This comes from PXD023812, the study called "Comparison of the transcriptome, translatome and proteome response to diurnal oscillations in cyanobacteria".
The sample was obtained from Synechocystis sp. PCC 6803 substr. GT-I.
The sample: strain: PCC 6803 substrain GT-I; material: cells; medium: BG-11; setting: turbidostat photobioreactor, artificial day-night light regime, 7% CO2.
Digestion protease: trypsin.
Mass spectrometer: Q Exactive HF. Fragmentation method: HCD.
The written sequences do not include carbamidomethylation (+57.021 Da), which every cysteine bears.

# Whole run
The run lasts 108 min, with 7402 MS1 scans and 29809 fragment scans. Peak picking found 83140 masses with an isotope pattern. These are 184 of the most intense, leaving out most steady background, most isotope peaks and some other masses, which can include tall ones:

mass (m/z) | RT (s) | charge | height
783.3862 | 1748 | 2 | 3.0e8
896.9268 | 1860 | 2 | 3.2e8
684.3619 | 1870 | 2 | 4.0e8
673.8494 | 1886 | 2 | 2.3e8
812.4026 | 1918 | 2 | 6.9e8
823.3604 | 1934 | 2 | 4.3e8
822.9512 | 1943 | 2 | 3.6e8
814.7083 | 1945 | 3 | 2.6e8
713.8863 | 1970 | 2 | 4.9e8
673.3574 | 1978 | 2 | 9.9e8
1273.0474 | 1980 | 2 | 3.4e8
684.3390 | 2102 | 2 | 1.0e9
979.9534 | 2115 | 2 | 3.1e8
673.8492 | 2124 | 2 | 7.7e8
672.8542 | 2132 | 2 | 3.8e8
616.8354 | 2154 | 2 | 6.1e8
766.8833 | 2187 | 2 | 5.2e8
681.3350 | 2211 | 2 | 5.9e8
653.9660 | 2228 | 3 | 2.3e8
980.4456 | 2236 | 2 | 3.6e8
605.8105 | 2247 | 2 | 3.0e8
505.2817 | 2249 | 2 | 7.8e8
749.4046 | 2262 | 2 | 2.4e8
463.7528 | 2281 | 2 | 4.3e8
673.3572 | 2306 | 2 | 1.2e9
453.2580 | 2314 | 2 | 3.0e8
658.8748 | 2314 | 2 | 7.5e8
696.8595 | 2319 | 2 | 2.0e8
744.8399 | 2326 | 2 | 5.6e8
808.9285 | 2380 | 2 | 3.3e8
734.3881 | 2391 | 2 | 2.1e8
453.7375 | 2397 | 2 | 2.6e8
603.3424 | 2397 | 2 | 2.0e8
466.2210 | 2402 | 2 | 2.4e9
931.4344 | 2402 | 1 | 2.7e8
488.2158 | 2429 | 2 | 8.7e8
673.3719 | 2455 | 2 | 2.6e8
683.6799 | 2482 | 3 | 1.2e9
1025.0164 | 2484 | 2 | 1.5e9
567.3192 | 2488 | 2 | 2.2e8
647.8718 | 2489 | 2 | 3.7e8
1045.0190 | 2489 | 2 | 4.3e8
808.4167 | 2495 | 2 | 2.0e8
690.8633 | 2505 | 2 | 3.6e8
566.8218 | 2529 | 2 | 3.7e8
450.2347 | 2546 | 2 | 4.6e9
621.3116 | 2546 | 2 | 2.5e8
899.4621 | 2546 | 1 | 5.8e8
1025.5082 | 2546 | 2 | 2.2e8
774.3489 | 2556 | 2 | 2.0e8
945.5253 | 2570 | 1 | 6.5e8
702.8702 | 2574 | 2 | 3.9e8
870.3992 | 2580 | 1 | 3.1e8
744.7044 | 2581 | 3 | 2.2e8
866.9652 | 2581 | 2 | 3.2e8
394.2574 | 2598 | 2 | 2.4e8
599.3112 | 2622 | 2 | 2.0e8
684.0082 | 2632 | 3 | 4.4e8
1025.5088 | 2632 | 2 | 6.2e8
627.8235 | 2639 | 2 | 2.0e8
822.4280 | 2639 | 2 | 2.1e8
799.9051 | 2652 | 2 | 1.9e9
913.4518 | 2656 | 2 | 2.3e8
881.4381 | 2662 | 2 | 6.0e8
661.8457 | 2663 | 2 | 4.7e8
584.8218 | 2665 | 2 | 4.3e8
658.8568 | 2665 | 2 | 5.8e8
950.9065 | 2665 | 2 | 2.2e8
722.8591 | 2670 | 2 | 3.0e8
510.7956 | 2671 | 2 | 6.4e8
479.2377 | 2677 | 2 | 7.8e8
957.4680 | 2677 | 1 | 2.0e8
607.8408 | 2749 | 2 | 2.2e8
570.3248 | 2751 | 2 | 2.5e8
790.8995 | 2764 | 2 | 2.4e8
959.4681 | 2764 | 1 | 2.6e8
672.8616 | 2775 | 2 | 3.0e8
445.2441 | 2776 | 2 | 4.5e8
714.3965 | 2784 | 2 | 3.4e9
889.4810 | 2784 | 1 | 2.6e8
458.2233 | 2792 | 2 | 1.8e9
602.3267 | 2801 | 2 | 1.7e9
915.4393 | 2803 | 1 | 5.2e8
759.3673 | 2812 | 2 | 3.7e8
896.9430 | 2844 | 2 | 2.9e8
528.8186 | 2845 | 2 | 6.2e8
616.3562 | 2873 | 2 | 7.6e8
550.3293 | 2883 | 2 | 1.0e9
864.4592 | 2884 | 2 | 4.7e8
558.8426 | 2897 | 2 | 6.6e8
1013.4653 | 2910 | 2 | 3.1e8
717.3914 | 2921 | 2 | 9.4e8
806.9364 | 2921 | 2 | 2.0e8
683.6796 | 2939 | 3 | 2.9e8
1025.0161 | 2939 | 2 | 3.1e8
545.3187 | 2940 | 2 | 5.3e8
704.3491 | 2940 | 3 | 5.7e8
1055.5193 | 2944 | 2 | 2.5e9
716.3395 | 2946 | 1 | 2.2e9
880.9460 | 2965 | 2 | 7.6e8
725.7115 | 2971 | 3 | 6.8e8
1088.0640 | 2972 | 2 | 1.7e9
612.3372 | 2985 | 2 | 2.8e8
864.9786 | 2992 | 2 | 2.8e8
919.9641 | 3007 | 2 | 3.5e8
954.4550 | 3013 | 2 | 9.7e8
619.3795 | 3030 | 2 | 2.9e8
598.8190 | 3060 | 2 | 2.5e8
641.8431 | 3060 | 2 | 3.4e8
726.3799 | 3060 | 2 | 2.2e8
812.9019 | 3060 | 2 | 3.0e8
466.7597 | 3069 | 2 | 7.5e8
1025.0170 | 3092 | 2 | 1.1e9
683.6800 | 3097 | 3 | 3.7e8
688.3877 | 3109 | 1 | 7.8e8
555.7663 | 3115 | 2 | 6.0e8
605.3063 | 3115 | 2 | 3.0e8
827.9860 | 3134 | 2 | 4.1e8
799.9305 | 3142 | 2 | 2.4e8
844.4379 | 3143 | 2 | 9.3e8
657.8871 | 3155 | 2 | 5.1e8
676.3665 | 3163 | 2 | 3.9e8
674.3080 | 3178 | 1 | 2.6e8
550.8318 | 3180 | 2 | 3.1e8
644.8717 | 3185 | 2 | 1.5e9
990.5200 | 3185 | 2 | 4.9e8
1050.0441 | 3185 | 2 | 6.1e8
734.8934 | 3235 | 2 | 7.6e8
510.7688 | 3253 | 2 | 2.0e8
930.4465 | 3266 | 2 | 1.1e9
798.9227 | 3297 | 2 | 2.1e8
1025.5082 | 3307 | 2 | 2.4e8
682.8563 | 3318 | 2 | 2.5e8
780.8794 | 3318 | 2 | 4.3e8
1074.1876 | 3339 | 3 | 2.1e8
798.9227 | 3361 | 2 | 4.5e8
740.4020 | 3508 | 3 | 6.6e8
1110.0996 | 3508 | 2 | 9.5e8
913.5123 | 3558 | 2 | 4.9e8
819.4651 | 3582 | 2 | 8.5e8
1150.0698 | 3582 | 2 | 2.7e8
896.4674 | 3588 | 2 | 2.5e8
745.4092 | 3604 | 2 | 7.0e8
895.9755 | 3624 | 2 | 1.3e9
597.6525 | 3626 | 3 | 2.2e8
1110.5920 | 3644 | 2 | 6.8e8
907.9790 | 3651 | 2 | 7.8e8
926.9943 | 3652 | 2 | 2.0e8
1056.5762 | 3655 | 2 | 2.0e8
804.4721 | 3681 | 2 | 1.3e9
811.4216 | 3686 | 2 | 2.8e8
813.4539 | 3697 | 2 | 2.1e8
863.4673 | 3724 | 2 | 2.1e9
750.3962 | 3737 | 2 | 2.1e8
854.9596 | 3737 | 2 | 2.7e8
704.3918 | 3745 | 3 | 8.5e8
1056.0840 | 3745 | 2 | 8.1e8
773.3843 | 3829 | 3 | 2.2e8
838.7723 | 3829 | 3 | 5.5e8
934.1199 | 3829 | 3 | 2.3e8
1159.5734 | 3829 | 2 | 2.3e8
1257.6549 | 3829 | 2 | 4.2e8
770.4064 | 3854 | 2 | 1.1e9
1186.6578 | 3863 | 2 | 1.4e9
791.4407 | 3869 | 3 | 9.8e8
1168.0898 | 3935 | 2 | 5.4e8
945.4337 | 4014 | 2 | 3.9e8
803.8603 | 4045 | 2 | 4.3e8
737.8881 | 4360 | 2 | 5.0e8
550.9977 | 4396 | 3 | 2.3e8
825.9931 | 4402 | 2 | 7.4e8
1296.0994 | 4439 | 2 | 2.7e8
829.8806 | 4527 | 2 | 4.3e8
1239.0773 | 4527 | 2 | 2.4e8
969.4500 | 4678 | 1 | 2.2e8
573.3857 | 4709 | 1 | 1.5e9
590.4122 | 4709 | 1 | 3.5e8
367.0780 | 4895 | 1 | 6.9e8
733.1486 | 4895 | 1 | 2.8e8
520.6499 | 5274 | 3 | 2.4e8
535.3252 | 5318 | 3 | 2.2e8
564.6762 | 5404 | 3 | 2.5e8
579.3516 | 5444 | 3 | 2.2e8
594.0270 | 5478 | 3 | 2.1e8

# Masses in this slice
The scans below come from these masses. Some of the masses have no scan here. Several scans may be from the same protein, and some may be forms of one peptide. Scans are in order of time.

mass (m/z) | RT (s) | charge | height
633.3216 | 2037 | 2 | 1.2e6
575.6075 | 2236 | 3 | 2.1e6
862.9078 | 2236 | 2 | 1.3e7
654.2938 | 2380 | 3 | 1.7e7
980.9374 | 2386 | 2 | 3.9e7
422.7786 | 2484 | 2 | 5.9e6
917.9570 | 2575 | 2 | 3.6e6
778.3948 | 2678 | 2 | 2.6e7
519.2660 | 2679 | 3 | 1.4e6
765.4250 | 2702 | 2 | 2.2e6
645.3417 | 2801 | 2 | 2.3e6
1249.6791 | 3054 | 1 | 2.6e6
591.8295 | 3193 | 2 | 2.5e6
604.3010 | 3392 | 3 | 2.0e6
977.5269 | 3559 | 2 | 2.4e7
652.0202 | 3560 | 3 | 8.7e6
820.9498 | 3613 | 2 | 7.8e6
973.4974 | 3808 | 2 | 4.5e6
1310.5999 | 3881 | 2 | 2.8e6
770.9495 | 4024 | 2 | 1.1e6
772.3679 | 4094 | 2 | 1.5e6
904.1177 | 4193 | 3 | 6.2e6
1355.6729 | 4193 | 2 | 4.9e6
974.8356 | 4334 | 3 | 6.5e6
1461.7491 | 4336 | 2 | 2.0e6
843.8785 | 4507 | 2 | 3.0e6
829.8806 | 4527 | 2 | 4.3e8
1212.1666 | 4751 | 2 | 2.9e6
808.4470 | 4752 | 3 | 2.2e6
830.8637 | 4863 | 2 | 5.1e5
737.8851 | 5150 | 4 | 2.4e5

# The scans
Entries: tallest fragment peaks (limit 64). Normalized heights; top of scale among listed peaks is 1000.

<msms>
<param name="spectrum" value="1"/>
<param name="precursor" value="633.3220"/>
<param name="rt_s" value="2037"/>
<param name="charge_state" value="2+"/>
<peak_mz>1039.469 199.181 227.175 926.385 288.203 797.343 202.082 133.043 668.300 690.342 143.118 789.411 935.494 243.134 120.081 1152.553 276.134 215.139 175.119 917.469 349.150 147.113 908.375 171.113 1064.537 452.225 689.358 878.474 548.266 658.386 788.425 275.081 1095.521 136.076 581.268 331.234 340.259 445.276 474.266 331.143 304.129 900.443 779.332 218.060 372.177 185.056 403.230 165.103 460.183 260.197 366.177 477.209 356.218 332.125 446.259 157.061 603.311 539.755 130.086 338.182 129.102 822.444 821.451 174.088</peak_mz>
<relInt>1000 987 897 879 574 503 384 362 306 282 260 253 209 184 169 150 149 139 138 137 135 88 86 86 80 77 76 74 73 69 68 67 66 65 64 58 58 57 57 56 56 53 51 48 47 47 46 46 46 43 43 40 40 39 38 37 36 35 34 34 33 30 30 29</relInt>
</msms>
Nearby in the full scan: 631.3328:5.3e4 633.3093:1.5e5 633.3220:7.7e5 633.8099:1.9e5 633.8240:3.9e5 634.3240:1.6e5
Interpreted peaks: y8 1039.469, a2 199.181, b2 227.175, y7 926.385, y6 797.343, y5 668.300, internal-IE 243.134, y9 1152.553, internal-IE-CO 215.139, y1 175.119, y7-H2O 908.375, y3 452.225, immonium Y 136.076, y4 581.268, b3 340.259, y6-H2O 779.332, internal-IEE 372.177, internal-LIE 356.218, y2 338.182
Possible peptides:
* ILIEESENYR (prob. 0.99)
From: Slr1243 protein (slr1243, P73770)

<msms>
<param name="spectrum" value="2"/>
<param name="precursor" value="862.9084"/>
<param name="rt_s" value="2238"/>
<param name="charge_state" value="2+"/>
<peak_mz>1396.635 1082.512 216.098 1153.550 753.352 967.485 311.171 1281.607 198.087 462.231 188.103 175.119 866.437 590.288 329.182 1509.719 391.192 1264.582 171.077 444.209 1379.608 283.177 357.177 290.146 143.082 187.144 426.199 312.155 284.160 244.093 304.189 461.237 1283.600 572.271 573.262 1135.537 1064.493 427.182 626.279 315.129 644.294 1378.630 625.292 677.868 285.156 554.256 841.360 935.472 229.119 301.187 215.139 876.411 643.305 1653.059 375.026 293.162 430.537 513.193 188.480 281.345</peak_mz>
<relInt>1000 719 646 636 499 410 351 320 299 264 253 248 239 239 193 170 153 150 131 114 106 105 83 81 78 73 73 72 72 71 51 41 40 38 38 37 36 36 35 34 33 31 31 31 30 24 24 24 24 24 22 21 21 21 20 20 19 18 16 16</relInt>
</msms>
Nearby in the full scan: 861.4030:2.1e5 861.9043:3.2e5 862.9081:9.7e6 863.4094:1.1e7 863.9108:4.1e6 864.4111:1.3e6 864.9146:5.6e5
Interpreted peaks: y12 1396.635, y9 1082.512, b2 216.098, y10 1153.550, y6 753.352, y8 967.485, b3-H2O 311.171, y11 1281.607, b2-H2O 198.087, y4 462.231, a2 188.103, y1 175.119, y7 866.437, y5 590.288, b3 329.182, y13 1509.719, y3 391.192, y11-NH3 1264.582, b4 444.209, y12-NH3 1379.608, internal-IDQ 357.177, y2 290.146, internal-TI-CO 187.144, b4-H2O 426.199, b3-NH3 312.155, internal-DQ 244.093, b5 572.271, y5-NH3 573.262, b10 1135.537, y9-H2O 1064.493, b4-NH3 427.182, b6-NH3 626.279, internal-DQA 315.129, y12-H2O 1378.630, b6-H2O 625.292, b5-H2O 554.256, internal-ID 229.119, a3 301.187, internal-TI 215.139, b6 643.305
Possible peptides:
* NTIDQADTLYQATDR (prob. 0.99)
From: Slr1944 protein (slr1944, P74506)

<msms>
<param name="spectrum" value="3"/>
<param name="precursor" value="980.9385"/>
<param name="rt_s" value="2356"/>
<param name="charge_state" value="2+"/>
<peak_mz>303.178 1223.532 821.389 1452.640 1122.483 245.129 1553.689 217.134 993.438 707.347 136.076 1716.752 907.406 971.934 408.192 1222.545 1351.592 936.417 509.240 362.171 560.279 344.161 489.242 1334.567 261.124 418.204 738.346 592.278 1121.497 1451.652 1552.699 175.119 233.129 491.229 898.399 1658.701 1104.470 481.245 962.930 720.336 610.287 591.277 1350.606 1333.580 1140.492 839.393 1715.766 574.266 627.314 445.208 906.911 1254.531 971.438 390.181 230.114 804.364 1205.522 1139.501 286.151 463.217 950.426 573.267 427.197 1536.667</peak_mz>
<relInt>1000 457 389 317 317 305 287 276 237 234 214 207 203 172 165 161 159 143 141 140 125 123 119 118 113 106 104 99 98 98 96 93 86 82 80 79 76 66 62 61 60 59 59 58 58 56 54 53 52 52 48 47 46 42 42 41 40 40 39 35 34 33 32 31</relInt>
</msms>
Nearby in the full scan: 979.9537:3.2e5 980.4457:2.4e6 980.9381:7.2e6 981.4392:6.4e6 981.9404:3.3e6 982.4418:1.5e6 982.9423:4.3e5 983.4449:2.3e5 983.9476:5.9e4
Interpreted peaks: y2 303.178, y11 1223.532, y7 821.389, y13 1452.640, y10 1122.483, b2 245.129, y14 1553.689, a2 217.134, y9 993.438, y6 707.347, immonium Y 136.076, y15 1716.752, y16(2+) 907.406, p-H2O(2+) 971.934, b3 408.192, y12 1351.592, y8 936.417, b4 509.240, internal-PYT 362.171, y5 560.279, internal-PYT-H2O 344.161, y4 489.242, y12-NH3 1334.567, internal-PY 261.124, y3 418.204, b6 738.346, b5-H2O 592.278, y1 175.119, internal-PY-CO 233.129, b4-H2O 491.229, y16-H2O(2+) 898.399, b15 1658.701, y10-H2O 1104.470, a4 481.245, b6-H2O 720.336, b5 610.287, internal-PYTTQ 591.277, y12-H2O 1333.580, b10 1140.492, b7 839.393, b11 1254.531, b3-H2O 390.181, internal-TQ 230.114, y7-NH3 804.364, y11-H2O 1205.522, y2-NH3 286.151, internal-PYTT 463.217, b8-H2O 950.426, y14-NH3 1536.667
Possible peptides:
* FPYTTQTQ[+0.9840]GN[+0.9840]NFAADQR (prob. 0.98)
From: C-phycocyanin alpha subunit (cpcA, Q54715)

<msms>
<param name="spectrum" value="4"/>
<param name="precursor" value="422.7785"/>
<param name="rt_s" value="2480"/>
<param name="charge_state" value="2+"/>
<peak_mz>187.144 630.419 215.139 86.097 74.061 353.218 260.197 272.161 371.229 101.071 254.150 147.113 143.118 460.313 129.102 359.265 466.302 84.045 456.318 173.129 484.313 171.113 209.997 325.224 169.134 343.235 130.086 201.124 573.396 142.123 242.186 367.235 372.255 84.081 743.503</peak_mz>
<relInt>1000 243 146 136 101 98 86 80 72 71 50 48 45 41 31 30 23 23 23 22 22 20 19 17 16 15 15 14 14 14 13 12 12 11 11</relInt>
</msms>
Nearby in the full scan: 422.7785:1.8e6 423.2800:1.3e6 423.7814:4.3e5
Interpreted peaks: a2 187.144, y6 630.419, b2 215.139, immonium L/I 86.097, a1 74.061, y2 260.197, b3 272.161, internal-GLTV 371.229, b3-H2O 254.150, y1 147.113, internal-LG-CO 143.118, y4 460.313, y1-H2O 129.102, y3 359.265, internal-TV-CO 173.129, internal-LG 171.113, y1-NH3 130.086, internal-TV 201.124, y5 573.396, y2-H2O 242.186, b4-H2O 367.235, y7(2+) 372.255, immonium K-NH3 84.081, y7 743.503
Possible peptides:
* TLGLTVLK (prob. 0.99)
From: Magnesium-protoporphyrin O-methyltransferase (chlM, Q55467)

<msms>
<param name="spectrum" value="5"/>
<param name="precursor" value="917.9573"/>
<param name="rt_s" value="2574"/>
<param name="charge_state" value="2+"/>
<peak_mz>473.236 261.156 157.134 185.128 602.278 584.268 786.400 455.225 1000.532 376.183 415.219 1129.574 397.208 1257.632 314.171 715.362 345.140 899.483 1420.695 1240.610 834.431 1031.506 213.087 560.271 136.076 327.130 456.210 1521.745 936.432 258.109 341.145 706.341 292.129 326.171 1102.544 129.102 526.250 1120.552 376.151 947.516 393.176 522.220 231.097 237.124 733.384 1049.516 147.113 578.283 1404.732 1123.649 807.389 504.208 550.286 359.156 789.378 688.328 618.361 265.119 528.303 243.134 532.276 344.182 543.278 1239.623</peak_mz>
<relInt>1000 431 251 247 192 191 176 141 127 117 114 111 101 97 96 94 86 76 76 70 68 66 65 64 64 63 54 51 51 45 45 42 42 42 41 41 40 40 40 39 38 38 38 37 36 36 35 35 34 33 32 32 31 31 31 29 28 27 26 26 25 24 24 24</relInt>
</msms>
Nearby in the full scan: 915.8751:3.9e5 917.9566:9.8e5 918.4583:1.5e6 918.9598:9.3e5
Interpreted peaks: y4 473.236, y2 261.156, a2 157.134, b2 185.128, y5 602.278, y5-H2O 584.268, y7 786.400, y4-H2O 455.225, y9 1000.532, y3 376.183, b4 415.219, y10 1129.574, b4-H2O 397.208, y11 1257.632, b3 314.171, y6 715.362, y8 899.483, y12 1420.695, y11-NH3 1240.610, b9-H2O 1031.506, internal-PN[+0.9840] 213.087, b5-H2O 560.271, immonium Y 136.076, internal-PN[+0.9840]N 327.130, y4-NH3 456.210, y13 1521.745, b8 936.432, internal-QE 258.109, b6 706.341, internal-YQ 292.129, internal-LET-H2O 326.171, b10-H2O 1102.544, y1-H2O 129.102, b10 1120.552, internal-TYQ 393.176, internal-ETYQ 522.220, internal-ET 231.097, internal-TY-CO 237.124, b9 1049.516, y1 147.113, b5 578.283, a5 550.286, y3-NH3 359.156, b6-H2O 688.328, internal-TY 265.119, internal-LE 243.134, internal-LET 344.182, y11-H2O 1239.623
Possible peptides:
* ALETYQETLAIEPN[+0.9840]NK (prob. 0.85)
* ALETYQETLAIEPNN[+0.9840]K (prob. 0.10)
From: Ycf37 gene product (ycf37, Q55551)

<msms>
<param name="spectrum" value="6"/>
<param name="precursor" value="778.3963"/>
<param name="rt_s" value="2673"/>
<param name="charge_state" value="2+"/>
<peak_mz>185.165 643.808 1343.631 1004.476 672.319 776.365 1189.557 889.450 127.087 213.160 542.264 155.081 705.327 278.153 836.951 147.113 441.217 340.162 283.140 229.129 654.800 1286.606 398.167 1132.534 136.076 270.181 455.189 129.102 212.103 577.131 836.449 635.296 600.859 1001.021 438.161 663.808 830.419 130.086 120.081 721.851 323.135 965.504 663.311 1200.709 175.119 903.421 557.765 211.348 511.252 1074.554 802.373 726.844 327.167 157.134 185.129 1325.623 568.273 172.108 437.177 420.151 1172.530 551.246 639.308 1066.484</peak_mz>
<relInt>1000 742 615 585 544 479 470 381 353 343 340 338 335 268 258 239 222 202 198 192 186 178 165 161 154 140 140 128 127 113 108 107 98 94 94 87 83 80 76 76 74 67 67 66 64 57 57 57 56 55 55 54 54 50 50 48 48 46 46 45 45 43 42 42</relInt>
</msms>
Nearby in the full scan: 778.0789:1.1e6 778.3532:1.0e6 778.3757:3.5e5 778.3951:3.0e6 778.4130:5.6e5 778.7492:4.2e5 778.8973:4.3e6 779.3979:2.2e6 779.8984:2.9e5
Interpreted peaks: a2 185.165, y11(2+) 643.808, y12 1343.631, y8 1004.476, y12(2+) 672.319, y6 776.365, y10 1189.557, y7 889.450, internal-GP-CO 127.087, b2 213.160, y4 542.264, internal-GP 155.081, y5 705.327, y2 278.153, y1 147.113, y3 441.217, internal-GPGQ 340.162, internal-PGQ 283.140, y11 1286.606, internal-PGQD 398.167, y9 1132.534, immonium Y 136.076, b3 270.181, y1-H2O 129.102, internal-GPG 212.103, y11-NH3(2+) 635.296, y12-NH3(2+) 663.808, y1-NH3 130.086, y13(2+) 721.851, y12-H2O(2+) 663.311, y9-H2O(2+) 557.765, internal-PGQDL 511.252, internal-LA-CO 157.134, internal-LA 185.129, y12-H2O 1325.623, y10-NH3 1172.530
Possible peptides:
* IVGPGQDLAYTYMK (prob. 0.99)
From: Slr1944 protein (slr1944, P74506)

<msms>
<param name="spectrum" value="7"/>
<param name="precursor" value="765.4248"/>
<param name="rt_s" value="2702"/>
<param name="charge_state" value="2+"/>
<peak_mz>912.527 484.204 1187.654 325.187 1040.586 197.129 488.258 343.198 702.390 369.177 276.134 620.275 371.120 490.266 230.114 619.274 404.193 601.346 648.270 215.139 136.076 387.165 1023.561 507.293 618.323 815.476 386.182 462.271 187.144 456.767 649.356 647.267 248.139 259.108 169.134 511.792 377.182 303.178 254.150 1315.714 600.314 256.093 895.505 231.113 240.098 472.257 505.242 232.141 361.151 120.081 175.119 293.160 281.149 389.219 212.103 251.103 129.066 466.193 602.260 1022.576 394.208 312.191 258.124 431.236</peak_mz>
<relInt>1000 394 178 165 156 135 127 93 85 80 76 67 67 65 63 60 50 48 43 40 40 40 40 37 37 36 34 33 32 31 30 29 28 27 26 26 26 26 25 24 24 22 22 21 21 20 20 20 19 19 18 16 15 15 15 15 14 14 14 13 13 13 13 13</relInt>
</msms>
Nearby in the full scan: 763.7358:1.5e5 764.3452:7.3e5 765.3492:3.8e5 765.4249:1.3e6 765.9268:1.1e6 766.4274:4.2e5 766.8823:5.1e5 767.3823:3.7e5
Interpreted peaks: y9 912.527, y11 1187.654, b3-H2O 325.187, y10 1040.586, b2-H2O 197.129, y5 488.258, b3 343.198, y7 702.390, internal-QF 276.134, b4 490.266, internal-TQ 230.114, internal-QFQ 404.193, y6 601.346, b2 215.139, y10-NH3 1023.561, b5 618.323, y8 815.476, a4 462.271, a2 187.144, y9(2+) 456.767, y12-H2O(2+) 649.356, internal-QF-CO 248.139, y10-H2O(2+) 511.792, internal-TQF 377.182, y3 303.178, y12 1315.714, b5-H2O 600.314, y9-NH3 895.505, b4-H2O 472.257, internal-TQFQ 505.242, y2 232.141, immonium F 120.081, y1 175.119, internal-TQ-H2O 212.103, internal-AG 129.066, y10-H2O 1022.576, internal-PLT 312.191, y4 431.236
Possible peptides:
* LTQFQPLTIGQAGR (prob. 0.99)
From: tRNA uridine 5-carboxymethylaminomethyl modification enzyme MnmG (mnmG, Q55694)

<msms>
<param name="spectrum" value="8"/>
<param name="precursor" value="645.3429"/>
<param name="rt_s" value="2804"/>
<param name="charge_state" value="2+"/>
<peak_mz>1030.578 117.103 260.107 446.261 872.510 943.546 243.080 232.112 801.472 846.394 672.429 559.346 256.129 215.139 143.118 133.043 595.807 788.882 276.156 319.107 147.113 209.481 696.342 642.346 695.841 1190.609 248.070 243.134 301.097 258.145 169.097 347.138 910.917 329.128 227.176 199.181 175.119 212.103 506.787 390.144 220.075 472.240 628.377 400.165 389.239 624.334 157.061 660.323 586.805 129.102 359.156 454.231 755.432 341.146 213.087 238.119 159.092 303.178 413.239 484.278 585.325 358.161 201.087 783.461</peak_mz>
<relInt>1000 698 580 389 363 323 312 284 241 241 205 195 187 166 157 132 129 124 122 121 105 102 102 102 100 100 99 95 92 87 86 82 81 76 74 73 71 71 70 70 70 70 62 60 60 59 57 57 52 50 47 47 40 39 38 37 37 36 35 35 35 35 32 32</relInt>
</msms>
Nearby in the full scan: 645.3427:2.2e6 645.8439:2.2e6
Interpreted peaks: y10 1030.578, b2 260.107, y4 446.261, y8 872.510, y9 943.546, a2 232.112, y7 801.472, y6 672.429, y5 559.346, internal-EL-CO 215.139, immonium C(cam) 133.043, y11(2+) 595.807, y2 276.156, internal-CSA 319.107, y1 147.113, y11 1190.609, internal-CS 248.070, internal-EL 243.134, internal-CSA-H2O 301.097, y2-H2O 258.145, b3 347.138, b3-H2O 329.128, internal-LL 227.176, internal-LL-CO 199.181, y10-H2O(2+) 506.787, internal-CSAA 390.144, internal-CS-CO 220.075, b4-H2O 400.165, y3 389.239, y11-H2O(2+) 586.805, y1-H2O 129.102, internal-SAAE 359.156, internal-ELLG 413.239, internal-AE 201.087, y7-H2O 783.461
Possible peptides:
* VCSAAELLGIEK (prob. 0.99)
From: Osmoprotective compounds uptake ATP-binding protein GgtA (ggtA, Q79EE4)

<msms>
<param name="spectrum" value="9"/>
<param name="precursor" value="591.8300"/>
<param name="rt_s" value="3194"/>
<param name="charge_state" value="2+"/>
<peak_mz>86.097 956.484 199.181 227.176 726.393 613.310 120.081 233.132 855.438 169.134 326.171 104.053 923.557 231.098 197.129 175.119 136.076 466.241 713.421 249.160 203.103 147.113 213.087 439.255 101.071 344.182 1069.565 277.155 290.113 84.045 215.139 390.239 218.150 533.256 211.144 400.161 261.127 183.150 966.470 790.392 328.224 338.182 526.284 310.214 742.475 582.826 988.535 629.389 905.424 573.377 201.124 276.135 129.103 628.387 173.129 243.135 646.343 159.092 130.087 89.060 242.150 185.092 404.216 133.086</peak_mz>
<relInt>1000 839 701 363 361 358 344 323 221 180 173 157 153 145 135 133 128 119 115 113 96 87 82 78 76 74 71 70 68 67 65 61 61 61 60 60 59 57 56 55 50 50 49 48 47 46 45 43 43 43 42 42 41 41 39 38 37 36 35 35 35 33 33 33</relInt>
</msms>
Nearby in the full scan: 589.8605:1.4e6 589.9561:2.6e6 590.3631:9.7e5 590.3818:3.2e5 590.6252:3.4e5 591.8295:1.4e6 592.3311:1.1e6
Interpreted peaks: immonium L/I 86.097, y7 956.484, a2 199.181, b2 227.176, y5 726.393, y4 613.310, immonium F 120.081, y6 855.438, internal-LTE-H2O 326.171, internal-TE 231.098, internal-LT-H2O 197.129, y1 175.119, immonium Y 136.076, y3 466.241, internal-TE-CO 203.103, internal-TE-H2O 213.087, b4-H2O 439.255, immonium Q 101.071, internal-LTE 344.182, y8 1069.565, immonium E-H2O 84.045, internal-LT 215.139, b3 328.224, y2 338.182, y8-H2O(2+) 526.284, b3-H2O 310.214, p-H2O(2+) 582.826, internal-FQ 276.135, internal-EL 243.135
Possible peptides:
* LLTELFQYR (prob. 0.99)
From: Putative gluconeogenesis factor (sll0154, Q55575)

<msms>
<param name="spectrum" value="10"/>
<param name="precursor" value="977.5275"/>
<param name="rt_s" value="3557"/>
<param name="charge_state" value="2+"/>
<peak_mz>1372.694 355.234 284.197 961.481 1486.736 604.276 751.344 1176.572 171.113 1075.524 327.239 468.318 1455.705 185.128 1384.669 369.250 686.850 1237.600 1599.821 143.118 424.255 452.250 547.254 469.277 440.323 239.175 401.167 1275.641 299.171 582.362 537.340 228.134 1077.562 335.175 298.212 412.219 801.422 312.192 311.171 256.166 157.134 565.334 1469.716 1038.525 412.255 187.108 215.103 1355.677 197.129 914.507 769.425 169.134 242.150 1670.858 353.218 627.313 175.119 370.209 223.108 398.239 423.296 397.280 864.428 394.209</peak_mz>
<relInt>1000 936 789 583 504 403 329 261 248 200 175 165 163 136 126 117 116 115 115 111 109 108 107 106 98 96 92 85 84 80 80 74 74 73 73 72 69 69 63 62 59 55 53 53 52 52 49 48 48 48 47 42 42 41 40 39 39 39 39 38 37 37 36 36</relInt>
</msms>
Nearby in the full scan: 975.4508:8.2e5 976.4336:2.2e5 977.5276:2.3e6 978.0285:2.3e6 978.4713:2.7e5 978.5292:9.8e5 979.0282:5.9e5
Interpreted peaks: y13 1372.694, b4 355.234, b3 284.197, y9 961.481, y14 1486.736, y6 604.276, y7 751.344, y11 1176.572, b2 171.113, y10 1075.524, a4 327.239, b5 468.318, internal-LA 185.128, y13(2+) 686.850, y15 1599.821, a2 143.118, internal-INPV 424.255, y5 547.254, a5 440.323, y12 1275.641, internal-AIN 299.171, b6 582.362, internal-IN 228.134, y3 335.175, internal-LAI 298.212, internal-NPVT 412.219, internal-NPV 311.171, internal-LA-CO 157.134, b6-NH3 565.334, y14-NH3 1469.716, internal-LAIN 412.255, y13-NH3 1355.677, internal-PV 197.129, internal-PV-CO 169.134, y16 1670.858, internal-PIFGPD 627.313, internal-VLAI 397.280, y8 864.428
Possible peptides:
* AVLAINPVTNPIFGPDGMK (prob. 0.99)
From: Slr1944 protein (slr1944, P74506)

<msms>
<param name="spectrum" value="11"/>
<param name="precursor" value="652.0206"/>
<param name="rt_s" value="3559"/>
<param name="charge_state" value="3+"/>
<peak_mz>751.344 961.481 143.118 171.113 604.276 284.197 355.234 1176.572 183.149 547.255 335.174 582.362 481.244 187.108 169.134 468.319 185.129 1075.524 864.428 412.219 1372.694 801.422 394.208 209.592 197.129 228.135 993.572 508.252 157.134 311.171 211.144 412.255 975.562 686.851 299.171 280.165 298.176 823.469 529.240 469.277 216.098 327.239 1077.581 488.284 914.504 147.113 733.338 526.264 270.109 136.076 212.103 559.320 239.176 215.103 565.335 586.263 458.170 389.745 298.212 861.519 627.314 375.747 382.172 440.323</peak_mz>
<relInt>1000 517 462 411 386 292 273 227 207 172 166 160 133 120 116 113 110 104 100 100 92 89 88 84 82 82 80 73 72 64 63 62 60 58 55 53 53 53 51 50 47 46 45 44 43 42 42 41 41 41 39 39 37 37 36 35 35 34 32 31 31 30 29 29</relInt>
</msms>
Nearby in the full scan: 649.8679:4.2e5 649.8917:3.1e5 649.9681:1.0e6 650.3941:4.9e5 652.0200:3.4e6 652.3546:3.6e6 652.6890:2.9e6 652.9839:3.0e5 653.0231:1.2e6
Same neutral mass as scan 10, in a different charge state and at about the same time. Recurring here: scan 10's y6, y7, y8, y9, y10, y11, y13 and y13(2+).
Interpreted peaks: y7 751.344, y9 961.481, a2 143.118, b2 171.113, y6 604.276, b3 284.197, b4 355.234, y11 1176.572, internal-PI-CO 183.149, y5 547.255, y3 335.174, b6 582.362, y9(2+) 481.244, internal-PV-CO 169.134, b5 468.319, internal-LA 185.129, y10 1075.524, y8 864.428, internal-NPVT 412.219, y13 1372.694, internal-PV 197.129, internal-IN 228.135, b10 993.572, internal-LA-CO 157.134, internal-NPV 311.171, internal-PI 211.144, internal-LAIN 412.255, b10-H2O 975.562, y13(2+) 686.851, internal-AIN 299.171, internal-PVT-H2O 280.165, internal-PVT 298.176, y5-H2O 529.240, internal-TN 216.098, a4 327.239, y1 147.113, y7-H2O 733.338, internal-GPD 270.109, internal-NP 212.103, b6-NH3 565.335, y6-H2O 586.263, internal-LAI 298.212, b9-H2O 861.519, internal-PIFGPD 627.314, a5 440.323
Possible peptides:
* AVLAINPVTNPIFGPDGMK (prob. 0.99)
From: Slr1944 protein (slr1944, P74506)

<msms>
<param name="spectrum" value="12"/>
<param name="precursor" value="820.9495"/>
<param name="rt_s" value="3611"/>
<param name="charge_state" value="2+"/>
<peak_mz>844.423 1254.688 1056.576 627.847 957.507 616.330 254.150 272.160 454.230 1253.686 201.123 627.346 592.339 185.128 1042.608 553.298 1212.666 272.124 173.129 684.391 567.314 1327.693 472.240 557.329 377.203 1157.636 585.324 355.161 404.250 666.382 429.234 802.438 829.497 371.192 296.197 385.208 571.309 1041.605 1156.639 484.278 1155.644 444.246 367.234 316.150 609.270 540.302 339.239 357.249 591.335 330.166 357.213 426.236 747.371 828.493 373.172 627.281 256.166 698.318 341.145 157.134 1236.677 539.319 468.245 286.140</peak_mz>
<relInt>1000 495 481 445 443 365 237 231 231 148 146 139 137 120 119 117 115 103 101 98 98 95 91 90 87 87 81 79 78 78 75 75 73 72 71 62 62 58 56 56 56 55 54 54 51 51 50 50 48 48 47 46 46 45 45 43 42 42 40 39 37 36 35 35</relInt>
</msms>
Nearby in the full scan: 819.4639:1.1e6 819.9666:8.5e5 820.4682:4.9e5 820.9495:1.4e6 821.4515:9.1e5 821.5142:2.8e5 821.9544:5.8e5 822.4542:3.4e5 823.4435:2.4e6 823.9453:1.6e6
Interpreted peaks: y8 844.423, y10 1056.576, y9 957.507, y6 616.330, b2 201.123, y12 1212.666, internal-DGV 272.124, a2 173.129, b7 684.391, b6-H2O 567.314, y13 1327.693, a6 557.329, b6 585.324, y4 404.250, b7-H2O 666.382, b4 429.234, internal-DGVV 371.192, b3-H2O 296.197, internal-LDGV 385.208, y11 M+1 1156.639, y11 1155.644, internal-SLD 316.150, y7 747.371, internal-SLDG 373.172, internal-PMPDSV 627.281, internal-GVV 256.166, b5-H2O 468.245, internal-LDG 286.140
Possible peptides:
* LSLDGVVLPMPDSVAK (prob. 0.99)
From: Osmoprotective compounds uptake ATP-binding protein GgtA (ggtA, Q79EE4)

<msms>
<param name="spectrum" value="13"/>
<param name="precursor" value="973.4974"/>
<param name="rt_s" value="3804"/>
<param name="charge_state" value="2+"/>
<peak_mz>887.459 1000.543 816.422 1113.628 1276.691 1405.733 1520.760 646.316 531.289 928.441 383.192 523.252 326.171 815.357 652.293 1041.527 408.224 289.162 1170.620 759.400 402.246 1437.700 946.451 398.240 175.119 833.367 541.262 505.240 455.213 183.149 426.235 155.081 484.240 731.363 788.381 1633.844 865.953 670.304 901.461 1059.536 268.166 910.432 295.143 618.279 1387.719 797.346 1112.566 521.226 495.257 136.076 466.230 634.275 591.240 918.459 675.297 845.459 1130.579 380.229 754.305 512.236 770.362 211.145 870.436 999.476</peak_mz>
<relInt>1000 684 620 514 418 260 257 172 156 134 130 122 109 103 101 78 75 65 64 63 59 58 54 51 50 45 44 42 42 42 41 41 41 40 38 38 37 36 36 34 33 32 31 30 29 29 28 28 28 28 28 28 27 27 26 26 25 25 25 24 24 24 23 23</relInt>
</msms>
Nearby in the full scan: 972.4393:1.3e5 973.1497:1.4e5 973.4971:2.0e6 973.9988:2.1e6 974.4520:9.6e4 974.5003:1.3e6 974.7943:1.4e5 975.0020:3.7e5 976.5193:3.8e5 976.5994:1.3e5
Interpreted peaks: y8 887.459, y9 1000.543, y7 816.422, y10 1113.628, y11 1276.691, y12 1405.733, y13 1520.760, y5 646.316, y4 531.289, b9-H2O 928.441, internal-GPLD 383.192, b6-H2O 523.252, internal-PLD 326.171, b8-H2O 815.357, b7-H2O 652.293, b10-H2O 1041.527, b5-H2O 408.224, y2 289.162, y6 759.400, y3 402.246, b9 946.451, a5 398.240, y1 175.119, b8 833.367, b6 541.262, internal-PLDE 455.213, internal-PL-CO 183.149, b5 426.235, internal-GP 155.081, internal-PLDEYL 731.363, y14 1633.844, y15(2+) 865.953, b7 670.304, b10 1059.536, internal-GPL 268.166, b4-H2O 295.143, internal-PLDEY 618.279, y12-H2O 1387.719, b11-H2O 1112.566, internal-LDEY 521.226, immonium Y 136.076, a9 918.459, b11 1130.579, internal-PL 211.145, y8-NH3 870.436
Possible peptides:
* GTGPLDEYLIAGIDEINR (prob. 0.99)
From: C-phycocyanin alpha subunit (cpcA, Q54715)

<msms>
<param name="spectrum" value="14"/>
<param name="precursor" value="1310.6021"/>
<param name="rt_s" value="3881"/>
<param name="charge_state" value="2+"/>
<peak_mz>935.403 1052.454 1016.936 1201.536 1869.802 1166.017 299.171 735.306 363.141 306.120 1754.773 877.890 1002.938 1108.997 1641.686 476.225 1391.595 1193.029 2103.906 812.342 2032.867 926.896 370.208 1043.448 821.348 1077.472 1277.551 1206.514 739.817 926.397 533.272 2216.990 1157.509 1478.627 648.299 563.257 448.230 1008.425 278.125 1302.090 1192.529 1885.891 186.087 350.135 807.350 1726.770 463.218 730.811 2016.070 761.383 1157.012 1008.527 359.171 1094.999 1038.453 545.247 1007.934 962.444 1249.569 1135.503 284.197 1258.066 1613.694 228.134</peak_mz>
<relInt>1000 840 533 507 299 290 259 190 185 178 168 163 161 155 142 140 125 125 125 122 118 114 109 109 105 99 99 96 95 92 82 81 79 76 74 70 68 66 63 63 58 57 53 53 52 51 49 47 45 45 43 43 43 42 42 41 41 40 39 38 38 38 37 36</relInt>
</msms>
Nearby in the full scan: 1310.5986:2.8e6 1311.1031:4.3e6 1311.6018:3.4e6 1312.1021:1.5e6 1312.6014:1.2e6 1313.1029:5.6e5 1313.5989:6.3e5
Interpreted peaks: b18(2+) 935.403, b20(2+) 1052.454, b19(2+) 1016.936, b23(2+) 1201.536, b18 1869.802, b22(2+) 1166.017, internal-AIN 299.171, b8 735.306, b4 363.141, b3 306.120, b17 1754.773, b17(2+) 877.890, b21(2+) 1108.997, b16 1641.686, b5 476.225, b14 1391.595, b23-NH3(2+) 1193.029, b20 2103.906, b16-H2O(2+) 812.342, b19 2032.867, b18-NH3(2+) 926.896, internal-AINA 370.208, b20-H2O(2+) 1043.448, b16(2+) 821.348, b11 1077.472, b13 1277.551, b12 1206.514, b15(2+) 739.817, b18-H2O(2+) 926.397, b21 2216.990, b22-NH3(2+) 1157.509, b15 1478.627, b6 563.257, a5 448.230, b19-NH3(2+) 1008.425, a3 278.125, p-NH3(2+) 1302.090, b23-H2O(2+) 1192.529, y17 1885.891, internal-AN 186.087, internal-DYA 350.135, a17 1726.770, internal-LDYA 463.218, b15-H2O(2+) 730.811, b22-H2O(2+) 1157.012, b6-H2O 545.247, b19-H2O(2+) 1007.934, b10 962.444, b24-NH3(2+) 1249.569, a16 1613.694, internal-IN 228.134
Possible peptides:
* AN[-17.0265]HGLSGDARDEANSYLDYAINALS (prob. 0.65)
From: C-phycocyanin alpha subunit (cpcA, Q54715), if the peptide is right

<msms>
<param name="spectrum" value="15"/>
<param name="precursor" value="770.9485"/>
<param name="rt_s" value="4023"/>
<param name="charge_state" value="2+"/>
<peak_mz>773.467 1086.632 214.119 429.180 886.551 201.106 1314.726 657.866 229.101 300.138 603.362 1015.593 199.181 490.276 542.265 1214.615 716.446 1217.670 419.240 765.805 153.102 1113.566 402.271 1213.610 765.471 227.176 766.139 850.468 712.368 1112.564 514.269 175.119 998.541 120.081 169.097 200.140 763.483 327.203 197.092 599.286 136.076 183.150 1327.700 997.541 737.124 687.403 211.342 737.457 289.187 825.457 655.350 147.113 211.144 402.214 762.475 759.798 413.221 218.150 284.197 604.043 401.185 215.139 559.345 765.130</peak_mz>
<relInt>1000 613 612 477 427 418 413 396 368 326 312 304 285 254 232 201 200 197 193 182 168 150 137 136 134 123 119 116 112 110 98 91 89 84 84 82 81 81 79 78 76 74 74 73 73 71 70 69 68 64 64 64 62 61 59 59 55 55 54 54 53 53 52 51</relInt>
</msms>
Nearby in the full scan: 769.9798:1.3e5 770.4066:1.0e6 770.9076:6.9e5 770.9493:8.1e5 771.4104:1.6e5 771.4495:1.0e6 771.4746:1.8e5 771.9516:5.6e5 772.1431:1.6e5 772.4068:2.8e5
Interpreted peaks: y7 773.467, y10 1086.632, internal-PMAE 429.180, y8 886.551, internal-PM-CO 201.106, y12 1314.726, y12(2+) 657.866, internal-PM 229.101, internal-PMA 300.138, y5 603.362, y9 1015.593, a2 199.181, y4 490.276, internal-PMAEI 542.265, y6 716.446, y11 1217.670, y3 419.240, b2 227.176, y1 175.119, immonium F 120.081, internal-AP 169.097, internal-PMAEIG 599.286, internal-LP-CO 183.150, b8 825.457, b6 655.350, internal-LP 211.144, y3-NH3 402.214, internal-LPMA 413.221, internal-IGI 284.197
Possible peptides:
* LLPMAEIGIIAPFR (prob. 0.99)
From: Sll1582 protein (sll1582, P73197)

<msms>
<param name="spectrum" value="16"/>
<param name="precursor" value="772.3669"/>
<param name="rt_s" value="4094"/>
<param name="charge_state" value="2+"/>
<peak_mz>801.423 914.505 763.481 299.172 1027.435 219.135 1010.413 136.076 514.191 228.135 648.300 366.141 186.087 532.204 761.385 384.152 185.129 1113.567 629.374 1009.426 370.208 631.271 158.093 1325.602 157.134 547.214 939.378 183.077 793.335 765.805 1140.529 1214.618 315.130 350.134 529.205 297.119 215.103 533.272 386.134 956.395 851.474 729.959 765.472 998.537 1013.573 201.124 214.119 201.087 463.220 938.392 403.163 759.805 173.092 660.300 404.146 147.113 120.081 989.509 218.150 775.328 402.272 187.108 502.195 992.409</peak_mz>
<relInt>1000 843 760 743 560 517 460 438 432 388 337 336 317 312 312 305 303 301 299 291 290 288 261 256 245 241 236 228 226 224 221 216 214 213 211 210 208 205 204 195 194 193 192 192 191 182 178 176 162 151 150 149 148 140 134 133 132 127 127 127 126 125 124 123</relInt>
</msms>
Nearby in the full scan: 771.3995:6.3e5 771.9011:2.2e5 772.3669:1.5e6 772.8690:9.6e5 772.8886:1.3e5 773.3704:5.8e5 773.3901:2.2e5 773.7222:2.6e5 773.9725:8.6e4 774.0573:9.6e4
Interpreted peaks: internal-AIN 299.172, b9 1027.435, y2 219.135, b9-NH3 1010.413, immonium Y 136.076, b4-H2O 384.152, b9-H2O 1009.426, internal-AINA 370.208, b12 1325.602, b5-H2O 547.214, b8-NH3 939.378, b2-H2O 183.077, b7 793.335, b10 1140.529, b3 315.130, internal-DYA 350.134, b3-H2O 297.119, b8 956.395, y2-H2O 201.124, b2 201.087, internal-LDYA 463.220, b8-H2O 938.392, a2 173.092, b6-H2O 660.300, b7-H2O 775.328
Possible peptides:
* EANSYLDYAINALS (prob. 0.99)
From: C-phycocyanin alpha subunit (cpcA, Q54715)

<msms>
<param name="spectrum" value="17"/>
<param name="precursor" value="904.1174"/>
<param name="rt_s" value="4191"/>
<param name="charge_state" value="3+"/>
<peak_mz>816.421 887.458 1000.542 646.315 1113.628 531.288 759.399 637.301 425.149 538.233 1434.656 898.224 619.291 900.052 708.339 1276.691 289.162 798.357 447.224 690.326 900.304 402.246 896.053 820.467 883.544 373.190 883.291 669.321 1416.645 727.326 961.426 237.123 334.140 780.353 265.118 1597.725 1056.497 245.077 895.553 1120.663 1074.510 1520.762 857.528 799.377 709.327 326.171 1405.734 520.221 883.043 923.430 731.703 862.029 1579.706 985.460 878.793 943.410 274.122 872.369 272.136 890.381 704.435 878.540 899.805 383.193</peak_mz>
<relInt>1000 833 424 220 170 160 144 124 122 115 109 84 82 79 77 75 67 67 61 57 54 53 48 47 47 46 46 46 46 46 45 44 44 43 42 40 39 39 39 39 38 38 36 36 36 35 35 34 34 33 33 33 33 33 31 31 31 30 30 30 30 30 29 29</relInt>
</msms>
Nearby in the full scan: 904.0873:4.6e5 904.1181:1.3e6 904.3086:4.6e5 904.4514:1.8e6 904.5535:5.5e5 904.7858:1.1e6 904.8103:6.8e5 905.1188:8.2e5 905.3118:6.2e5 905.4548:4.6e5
Relative to scan 13, this peptide measures about 764.35 Da heavier. The peaks in common include that scan's y6, y7, y8, y9, y10, y11, y12 and y13. Moved by the same mass: scan 13's b7 to 1434.656 (b14 here), b8 to 1597.725 (b15 here).
Interpreted peaks: y7 816.421, y8 887.458, y9 1000.542, y5 646.315, y10 1113.628, y4 531.288, y6 759.399, b5 637.301, b3 425.149, b4 538.233, b14 1434.656, b5-H2O 619.291, b6 708.339, y11 1276.691, y2 289.162, b6-H2O 690.326, y3 402.246, internal-CLV 373.190, b14-H2O 1416.645, a2 237.123, b2 265.118, b15 1597.725, internal-DE 245.077, y13 1520.762, internal-PLD 326.171, y12 1405.734, b4-H2O 520.221, b9 923.430, b15-H2O 1579.706, internal-CL 274.122, y2-NH3 272.136, internal-GPLD 383.193
Possible peptides:
* TYCLVAGGTGPLDEYLIAGIDEINR (prob. 0.99)
From: C-phycocyanin alpha subunit (cpcA, Q54715)

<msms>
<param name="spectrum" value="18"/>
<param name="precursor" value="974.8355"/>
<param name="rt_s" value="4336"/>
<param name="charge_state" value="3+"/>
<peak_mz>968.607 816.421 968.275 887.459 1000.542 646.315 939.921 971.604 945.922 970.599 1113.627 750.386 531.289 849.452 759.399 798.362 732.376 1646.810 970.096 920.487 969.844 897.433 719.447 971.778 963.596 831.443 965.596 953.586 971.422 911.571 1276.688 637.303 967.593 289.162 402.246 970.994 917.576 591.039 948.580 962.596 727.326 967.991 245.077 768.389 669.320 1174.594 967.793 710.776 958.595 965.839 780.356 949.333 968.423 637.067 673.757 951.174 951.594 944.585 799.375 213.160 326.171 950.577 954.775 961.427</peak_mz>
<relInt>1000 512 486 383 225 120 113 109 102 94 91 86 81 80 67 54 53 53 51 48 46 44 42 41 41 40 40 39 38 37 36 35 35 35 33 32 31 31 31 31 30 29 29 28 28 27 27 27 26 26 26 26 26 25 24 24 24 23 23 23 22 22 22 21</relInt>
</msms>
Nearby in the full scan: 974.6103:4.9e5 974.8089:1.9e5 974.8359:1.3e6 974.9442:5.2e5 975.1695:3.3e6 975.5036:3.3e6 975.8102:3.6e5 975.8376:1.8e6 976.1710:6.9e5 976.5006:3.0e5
Relative to scan 17, the neutral mass is about 212.15 Da heavier. Shared peaks include scan 17's y4, y5, y6, y7, y8, y9, y10 and y11. Moved by the same mass: scan 17's b3 to 637.303 (b5 here), b4 to 750.386 (b6 here), b5 to 849.452 (b7 here), b6 to 920.487 (b8 here), b14 to 1646.810 (b16 here).
Interpreted peaks: y7 816.421, y8 887.459, y9 1000.542, y5 646.315, y10 1113.627, b6 750.386, y4 531.289, b7 849.452, y6 759.399, b6-H2O 732.376, b16 1646.810, b8 920.487, b7-H2O 831.443, y11 1276.688, b5 637.303, y2 289.162, y3 402.246, b12-H2O 1174.594, b2 213.160, internal-PLD 326.171
Possible peptides:
* IVTYCLVAGGTGPLDEYLIAGIDEINR (prob. 0.99)
From: C-phycocyanin alpha subunit (cpcA, Q54715)

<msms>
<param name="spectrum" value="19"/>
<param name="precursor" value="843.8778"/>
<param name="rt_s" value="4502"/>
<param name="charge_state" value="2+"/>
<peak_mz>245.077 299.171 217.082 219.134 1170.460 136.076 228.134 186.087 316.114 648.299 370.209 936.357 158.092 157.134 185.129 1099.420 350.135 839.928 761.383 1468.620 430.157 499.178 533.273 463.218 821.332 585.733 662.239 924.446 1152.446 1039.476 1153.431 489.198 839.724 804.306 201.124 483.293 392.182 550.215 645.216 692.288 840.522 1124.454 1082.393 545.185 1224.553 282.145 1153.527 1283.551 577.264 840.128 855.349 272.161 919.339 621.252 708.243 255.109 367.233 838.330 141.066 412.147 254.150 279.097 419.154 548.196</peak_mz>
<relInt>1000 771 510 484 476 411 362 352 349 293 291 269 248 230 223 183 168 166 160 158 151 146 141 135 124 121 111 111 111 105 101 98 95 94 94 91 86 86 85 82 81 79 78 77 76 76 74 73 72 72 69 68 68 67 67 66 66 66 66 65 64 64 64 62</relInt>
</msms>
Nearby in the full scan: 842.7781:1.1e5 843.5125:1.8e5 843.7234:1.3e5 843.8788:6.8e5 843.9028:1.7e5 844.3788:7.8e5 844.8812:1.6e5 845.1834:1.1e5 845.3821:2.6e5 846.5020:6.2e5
Relative to scan 16, this peptide measures about 143.02 Da heavier. Recurring here: that scan's y2. Moved by the same mass: that scan's b7 to 936.357 (b8 here), b8 to 1099.420 (b9 here), b9 to 1170.460 (b10 here), b10 to 1283.551 (b11 here), b12 to 1468.620 (b13 here).
Interpreted peaks: b2 245.077, internal-AIN 299.171, a2 217.082, y2 219.134, b10 1170.460, immonium Y 136.076, internal-IN 228.134, internal-AN 186.087, b3 316.114, internal-AINA 370.209, b8 936.357, internal-AN-CO 158.092, internal-AI-CO 157.134, internal-AI 185.129, b9 1099.420, internal-DYA 350.135, b13 1468.620, b4 430.157, internal-LDYA 463.218, b7 821.332, b10-H2O 1152.446, b10-NH3 1153.431, b7-NH3 804.306, y2-H2O 201.124, internal-S[+27.9949]YL 392.182, b9-NH3 1082.393, b5 545.185, b11 1283.551, y3-H2O 272.161, b8-NH3 919.339, b6 708.243, b4-H2O 412.147, internal-S[+27.9949]Y 279.097
Possible peptides:
* DEANS[+27.9949]YLDYAINALS (prob. 0.85)
From: C-phycocyanin alpha subunit (cpcA, Q54715)

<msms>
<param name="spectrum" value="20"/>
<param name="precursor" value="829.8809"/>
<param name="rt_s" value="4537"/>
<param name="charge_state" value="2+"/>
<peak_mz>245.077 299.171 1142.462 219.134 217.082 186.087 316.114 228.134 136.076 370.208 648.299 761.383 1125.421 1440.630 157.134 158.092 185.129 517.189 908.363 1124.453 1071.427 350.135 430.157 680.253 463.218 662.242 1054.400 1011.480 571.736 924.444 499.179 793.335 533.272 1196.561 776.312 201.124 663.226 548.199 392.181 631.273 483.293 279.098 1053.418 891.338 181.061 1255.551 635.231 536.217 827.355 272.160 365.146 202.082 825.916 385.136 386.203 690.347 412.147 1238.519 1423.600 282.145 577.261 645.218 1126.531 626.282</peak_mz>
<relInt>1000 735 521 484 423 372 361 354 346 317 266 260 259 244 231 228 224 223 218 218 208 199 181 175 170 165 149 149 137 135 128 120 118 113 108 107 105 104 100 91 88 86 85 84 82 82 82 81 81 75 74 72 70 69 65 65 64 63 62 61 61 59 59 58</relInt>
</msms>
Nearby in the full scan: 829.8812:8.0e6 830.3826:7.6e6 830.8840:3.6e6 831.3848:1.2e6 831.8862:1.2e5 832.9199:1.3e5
Compared with scan 19, the neutral mass is about 27.99 Da lighter. The peaks in common include scan 19's b2, b3, b4 and y2. Moved by the same mass: that scan's b5 to 517.189, b6 to 680.253, b7 to 793.335, b8 to 908.363, b9 to 1071.427.
Interpreted peaks: b2 245.077, internal-AIN 299.171, b10 1142.462, y2 219.134, a2 217.082, internal-AN 186.087, b3 316.114, internal-IN 228.134, immonium Y 136.076, internal-AINA 370.208, b13 1440.630, internal-AI-CO 157.134, internal-AN-CO 158.092, internal-AI 185.129, b5 517.189, b8 908.363, b10-H2O 1124.453, b9 1071.427, internal-DYA 350.135, b4 430.157, b6 680.253, internal-LDYA 463.218, b6-H2O 662.242, b9-NH3 1054.400, b5-H2O 499.179, b7 793.335, b7-NH3 776.312, y2-H2O 201.124, b6-NH3 663.226, internal-YLD 392.181, internal-DY 279.098, b9-H2O 1053.418, b8-NH3 891.338, b11 1255.551, y3-H2O 272.160, internal-NSY 365.146, internal-NS 202.082, y4-H2O 386.203, b4-H2O 412.147, b11-NH3 1238.519, b13-NH3 1423.600
Possible peptides:
* DEANSYLDYAINALS (prob. 0.99)
From: C-phycocyanin alpha subunit (cpcA, Q54715)

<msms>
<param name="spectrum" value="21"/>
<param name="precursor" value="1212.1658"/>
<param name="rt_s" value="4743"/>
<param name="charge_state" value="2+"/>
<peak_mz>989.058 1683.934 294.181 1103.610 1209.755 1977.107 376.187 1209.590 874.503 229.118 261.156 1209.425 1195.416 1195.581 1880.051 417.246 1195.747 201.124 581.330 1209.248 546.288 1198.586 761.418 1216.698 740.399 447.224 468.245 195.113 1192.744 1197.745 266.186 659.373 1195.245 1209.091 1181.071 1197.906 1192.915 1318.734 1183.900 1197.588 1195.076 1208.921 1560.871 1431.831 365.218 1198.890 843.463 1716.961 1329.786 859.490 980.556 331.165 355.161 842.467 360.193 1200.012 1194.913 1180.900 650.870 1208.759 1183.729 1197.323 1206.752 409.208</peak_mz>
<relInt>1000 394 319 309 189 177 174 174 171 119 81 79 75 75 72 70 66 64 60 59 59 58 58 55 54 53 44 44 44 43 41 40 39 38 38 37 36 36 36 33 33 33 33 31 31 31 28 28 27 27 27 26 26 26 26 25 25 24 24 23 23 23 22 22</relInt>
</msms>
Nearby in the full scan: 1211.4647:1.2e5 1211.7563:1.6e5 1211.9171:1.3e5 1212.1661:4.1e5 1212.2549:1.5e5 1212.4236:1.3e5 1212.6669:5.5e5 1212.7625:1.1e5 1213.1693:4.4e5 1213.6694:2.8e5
Interpreted peaks: y18(2+) 989.058, y15 1683.934, internal-PPV 294.181, y10 1103.610, y18 1977.107, b3 376.187, b2 229.118, y2 261.156, y17 1880.051, y4 417.246, a2 201.124, internal-PEQII 581.330, y5 546.288, y11 1216.698, b7 740.399, b4 447.224, internal-PEQI 468.245, internal-PP 195.113, y6 659.373, internal-APPV 365.218, y12 1329.786, y8 859.490, internal-PEQ 355.161, y15(2+) 842.467
Possible peptides:
* DIFAPPVPEQIIPFSLIEGVNK (prob. 0.99)
From: Slr1944 protein (slr1944, P74506)

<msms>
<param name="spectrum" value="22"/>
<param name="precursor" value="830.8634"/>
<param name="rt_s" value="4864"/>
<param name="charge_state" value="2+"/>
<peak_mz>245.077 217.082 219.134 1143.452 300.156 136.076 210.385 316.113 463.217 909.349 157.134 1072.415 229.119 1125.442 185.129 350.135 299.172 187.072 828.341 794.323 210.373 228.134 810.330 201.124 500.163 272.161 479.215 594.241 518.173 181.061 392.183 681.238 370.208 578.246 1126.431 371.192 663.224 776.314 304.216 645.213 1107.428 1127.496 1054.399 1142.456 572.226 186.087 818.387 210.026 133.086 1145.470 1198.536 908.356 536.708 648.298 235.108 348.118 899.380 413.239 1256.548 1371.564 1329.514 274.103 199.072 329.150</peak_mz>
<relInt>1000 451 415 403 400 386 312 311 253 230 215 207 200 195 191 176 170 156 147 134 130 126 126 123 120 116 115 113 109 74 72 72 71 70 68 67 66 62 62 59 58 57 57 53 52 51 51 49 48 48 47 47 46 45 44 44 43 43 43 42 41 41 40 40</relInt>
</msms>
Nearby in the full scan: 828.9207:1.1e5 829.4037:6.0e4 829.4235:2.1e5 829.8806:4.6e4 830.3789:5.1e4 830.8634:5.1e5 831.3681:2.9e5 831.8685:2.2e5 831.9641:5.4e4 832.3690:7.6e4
Relative to scan 20, this peptide measures about 1.96 Da heavier. The peaks in common include that scan's b2, b3 and y2.
Interpreted peaks: b2 245.077, a2 217.082, y2 219.134, b10 1143.452, internal-AIN[+0.9840] 300.156, immonium Y 136.076, b3 316.113, internal-LDYA 463.217, b8 909.349, internal-AI-CO 157.134, b9 1072.415, internal-LD 229.119, b10-H2O 1125.442, internal-AI 185.129, internal-DYA 350.135, internal-AN[+0.9840] 187.072, b7 794.323, y2-H2O 201.124, b5-H2O 500.163, y3-H2O 272.161, internal-N[+0.9840]SYL 479.215, b5 518.173, internal-YLD 392.183, b6 681.238, b10-NH3 1126.431, internal-AIN[+0.9840]A 371.192, b6-H2O 663.224, b7-H2O 776.314, b9-H2O 1054.399, internal-YA 235.108, internal-IN[+0.9840]AL 413.239, b12 1371.564, internal-AN[+0.9840]S 274.103
Possible peptides:
* DEAN[+0.9840]SYLDYAIN[+0.9840]ALS (prob. 0.98)
From: C-phycocyanin alpha subunit (cpcA, Q54715)

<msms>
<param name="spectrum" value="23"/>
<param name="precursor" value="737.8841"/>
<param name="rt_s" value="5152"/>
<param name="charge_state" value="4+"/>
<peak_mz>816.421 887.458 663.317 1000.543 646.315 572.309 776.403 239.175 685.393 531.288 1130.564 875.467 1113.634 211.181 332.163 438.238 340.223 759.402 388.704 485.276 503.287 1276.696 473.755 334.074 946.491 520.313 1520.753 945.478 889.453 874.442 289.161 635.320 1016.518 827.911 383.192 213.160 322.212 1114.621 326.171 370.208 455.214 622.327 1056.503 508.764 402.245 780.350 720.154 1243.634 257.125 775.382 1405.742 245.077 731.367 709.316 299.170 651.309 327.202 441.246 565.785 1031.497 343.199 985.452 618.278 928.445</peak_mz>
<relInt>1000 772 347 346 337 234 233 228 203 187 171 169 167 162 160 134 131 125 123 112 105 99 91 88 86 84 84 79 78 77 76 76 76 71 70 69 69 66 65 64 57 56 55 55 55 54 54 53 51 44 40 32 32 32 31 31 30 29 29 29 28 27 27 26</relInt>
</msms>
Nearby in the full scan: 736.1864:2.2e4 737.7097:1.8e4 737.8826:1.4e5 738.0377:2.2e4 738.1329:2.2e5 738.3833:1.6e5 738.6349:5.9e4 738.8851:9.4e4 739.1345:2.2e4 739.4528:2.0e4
Against scan 18, the neutral mass is about 26.02 Da heavier. Shared peaks include scan 18's y4, y5, y6, y7, y8, y9, y10 and y11. Moved by the same mass: scan 18's b2 to 239.175, b5 to 663.317, b6 to 776.403, b7 to 875.467.
Interpreted peaks: y7 816.421, y8 887.458, b5 663.317, y9 1000.543, y5 646.315, b6 776.403, b2 239.175, y4 531.288, b7 875.467, y10 1113.634, a2 211.181, b3 340.223, y6 759.402, b4-H2O 485.276, b4 503.287, y11 1276.696, y13 1520.753, y2 289.161, a5 635.320, internal-GPLD 383.192, internal-LV 213.160, b3-H2O 322.212, internal-PLD 326.171, internal-PLDE 455.214, y3 402.245, y12 1405.742, internal-DE 245.077, internal-PLDEY 618.278
Possible peptides:
* [+26.0157]-IVTYCLVAGGTGPLDEYLIAGIDEINR (prob. 0.85)
From: C-phycocyanin alpha subunit (cpcA, Q54715)

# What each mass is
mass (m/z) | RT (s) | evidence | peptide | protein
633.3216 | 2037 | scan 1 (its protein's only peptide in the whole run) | ILIEESENYR | Slr1243 protein (P73770) (rests on one peptide)
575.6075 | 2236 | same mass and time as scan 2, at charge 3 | NTIDQADTLYQATDR | Slr1944 protein (P74506)
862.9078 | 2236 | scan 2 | NTIDQADTLYQATDR | Slr1944 protein (P74506)
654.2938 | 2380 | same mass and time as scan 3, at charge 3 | FPYTTQTQ[+0.9840]GN[+0.9840]NFAADQR | cpcA
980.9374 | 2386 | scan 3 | FPYTTQTQ[+0.9840]GN[+0.9840]NFAADQR | cpcA
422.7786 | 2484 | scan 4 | TLGLTVLK | chlM
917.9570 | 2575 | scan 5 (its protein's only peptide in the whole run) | ALETYQETLAIEPN[+0.9840]NK (site uncertain) | ycf37 (rests on one peptide)
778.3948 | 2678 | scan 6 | IVGPGQDLAYTYMK | Slr1944 protein (P74506)
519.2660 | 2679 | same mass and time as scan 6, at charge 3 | IVGPGQDLAYTYMK | Slr1944 protein (P74506)
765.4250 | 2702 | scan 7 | LTQFQPLTIGQAGR | mnmG
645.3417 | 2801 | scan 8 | VCSAAELLGIEK | ggtA
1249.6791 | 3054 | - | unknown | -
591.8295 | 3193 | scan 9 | LLTELFQYR | sll0154
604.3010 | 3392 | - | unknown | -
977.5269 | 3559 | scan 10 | AVLAINPVTNPIFGPDGMK | Slr1944 protein (P74506)
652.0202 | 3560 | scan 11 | AVLAINPVTNPIFGPDGMK | Slr1944 protein (P74506)
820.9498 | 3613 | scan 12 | LSLDGVVLPMPDSVAK | ggtA
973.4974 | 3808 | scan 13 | GTGPLDEYLIAGIDEINR | cpcA
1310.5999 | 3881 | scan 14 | AN[-17.0265]HGLSGDARDEANSYLDYAINALS (uncertain) | cpcA, if the peptide is right
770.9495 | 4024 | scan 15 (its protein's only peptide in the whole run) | LLPMAEIGIIAPFR | Sll1582 protein (P73197) (rests on one peptide)
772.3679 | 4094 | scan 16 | EANSYLDYAINALS | cpcA
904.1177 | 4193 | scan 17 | TYCLVAGGTGPLDEYLIAGIDEINR | cpcA
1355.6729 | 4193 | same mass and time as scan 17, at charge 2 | TYCLVAGGTGPLDEYLIAGIDEINR | cpcA
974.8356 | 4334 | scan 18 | IVTYCLVAGGTGPLDEYLIAGIDEINR | cpcA
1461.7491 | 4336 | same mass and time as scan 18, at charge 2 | IVTYCLVAGGTGPLDEYLIAGIDEINR | cpcA
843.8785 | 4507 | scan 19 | DEANS[+27.9949]YLDYAINALS | cpcA
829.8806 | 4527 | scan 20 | DEANSYLDYAINALS | cpcA
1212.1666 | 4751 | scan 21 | DIFAPPVPEQIIPFSLIEGVNK | Slr1944 protein (P74506)
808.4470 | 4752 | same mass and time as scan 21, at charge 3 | DIFAPPVPEQIIPFSLIEGVNK | Slr1944 protein (P74506)
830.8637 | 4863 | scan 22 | DEAN[+0.9840]SYLDYAIN[+0.9840]ALS | cpcA
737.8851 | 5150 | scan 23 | [+26.0157]-IVTYCLVAGGTGPLDEYLIAGIDEINR | cpcA

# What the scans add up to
- Scans 2, 6, 10, 11 and 21: 4 peptides of Slr1944 protein (slr1944, P74506). These scans cover residues 159-173, 393-411, 425-446 and 470-483 of its 538 residues.
- Scans 3, 13, 16, 17, 18, 19, 20, 22 and 23: 6 peptides of C-phycocyanin alpha subunit (cpcA, Q54715). These scans cover residues 63-79, 94-120 and 148-162 of its 162 residues. Scan 14 may belong here too.
- Scans 8 and 12: 2 peptides of Osmoprotective compounds uptake ATP-binding protein GgtA (ggtA, Q79EE4). These scans cover residues 114-125 and 255-270 of its 363 residues.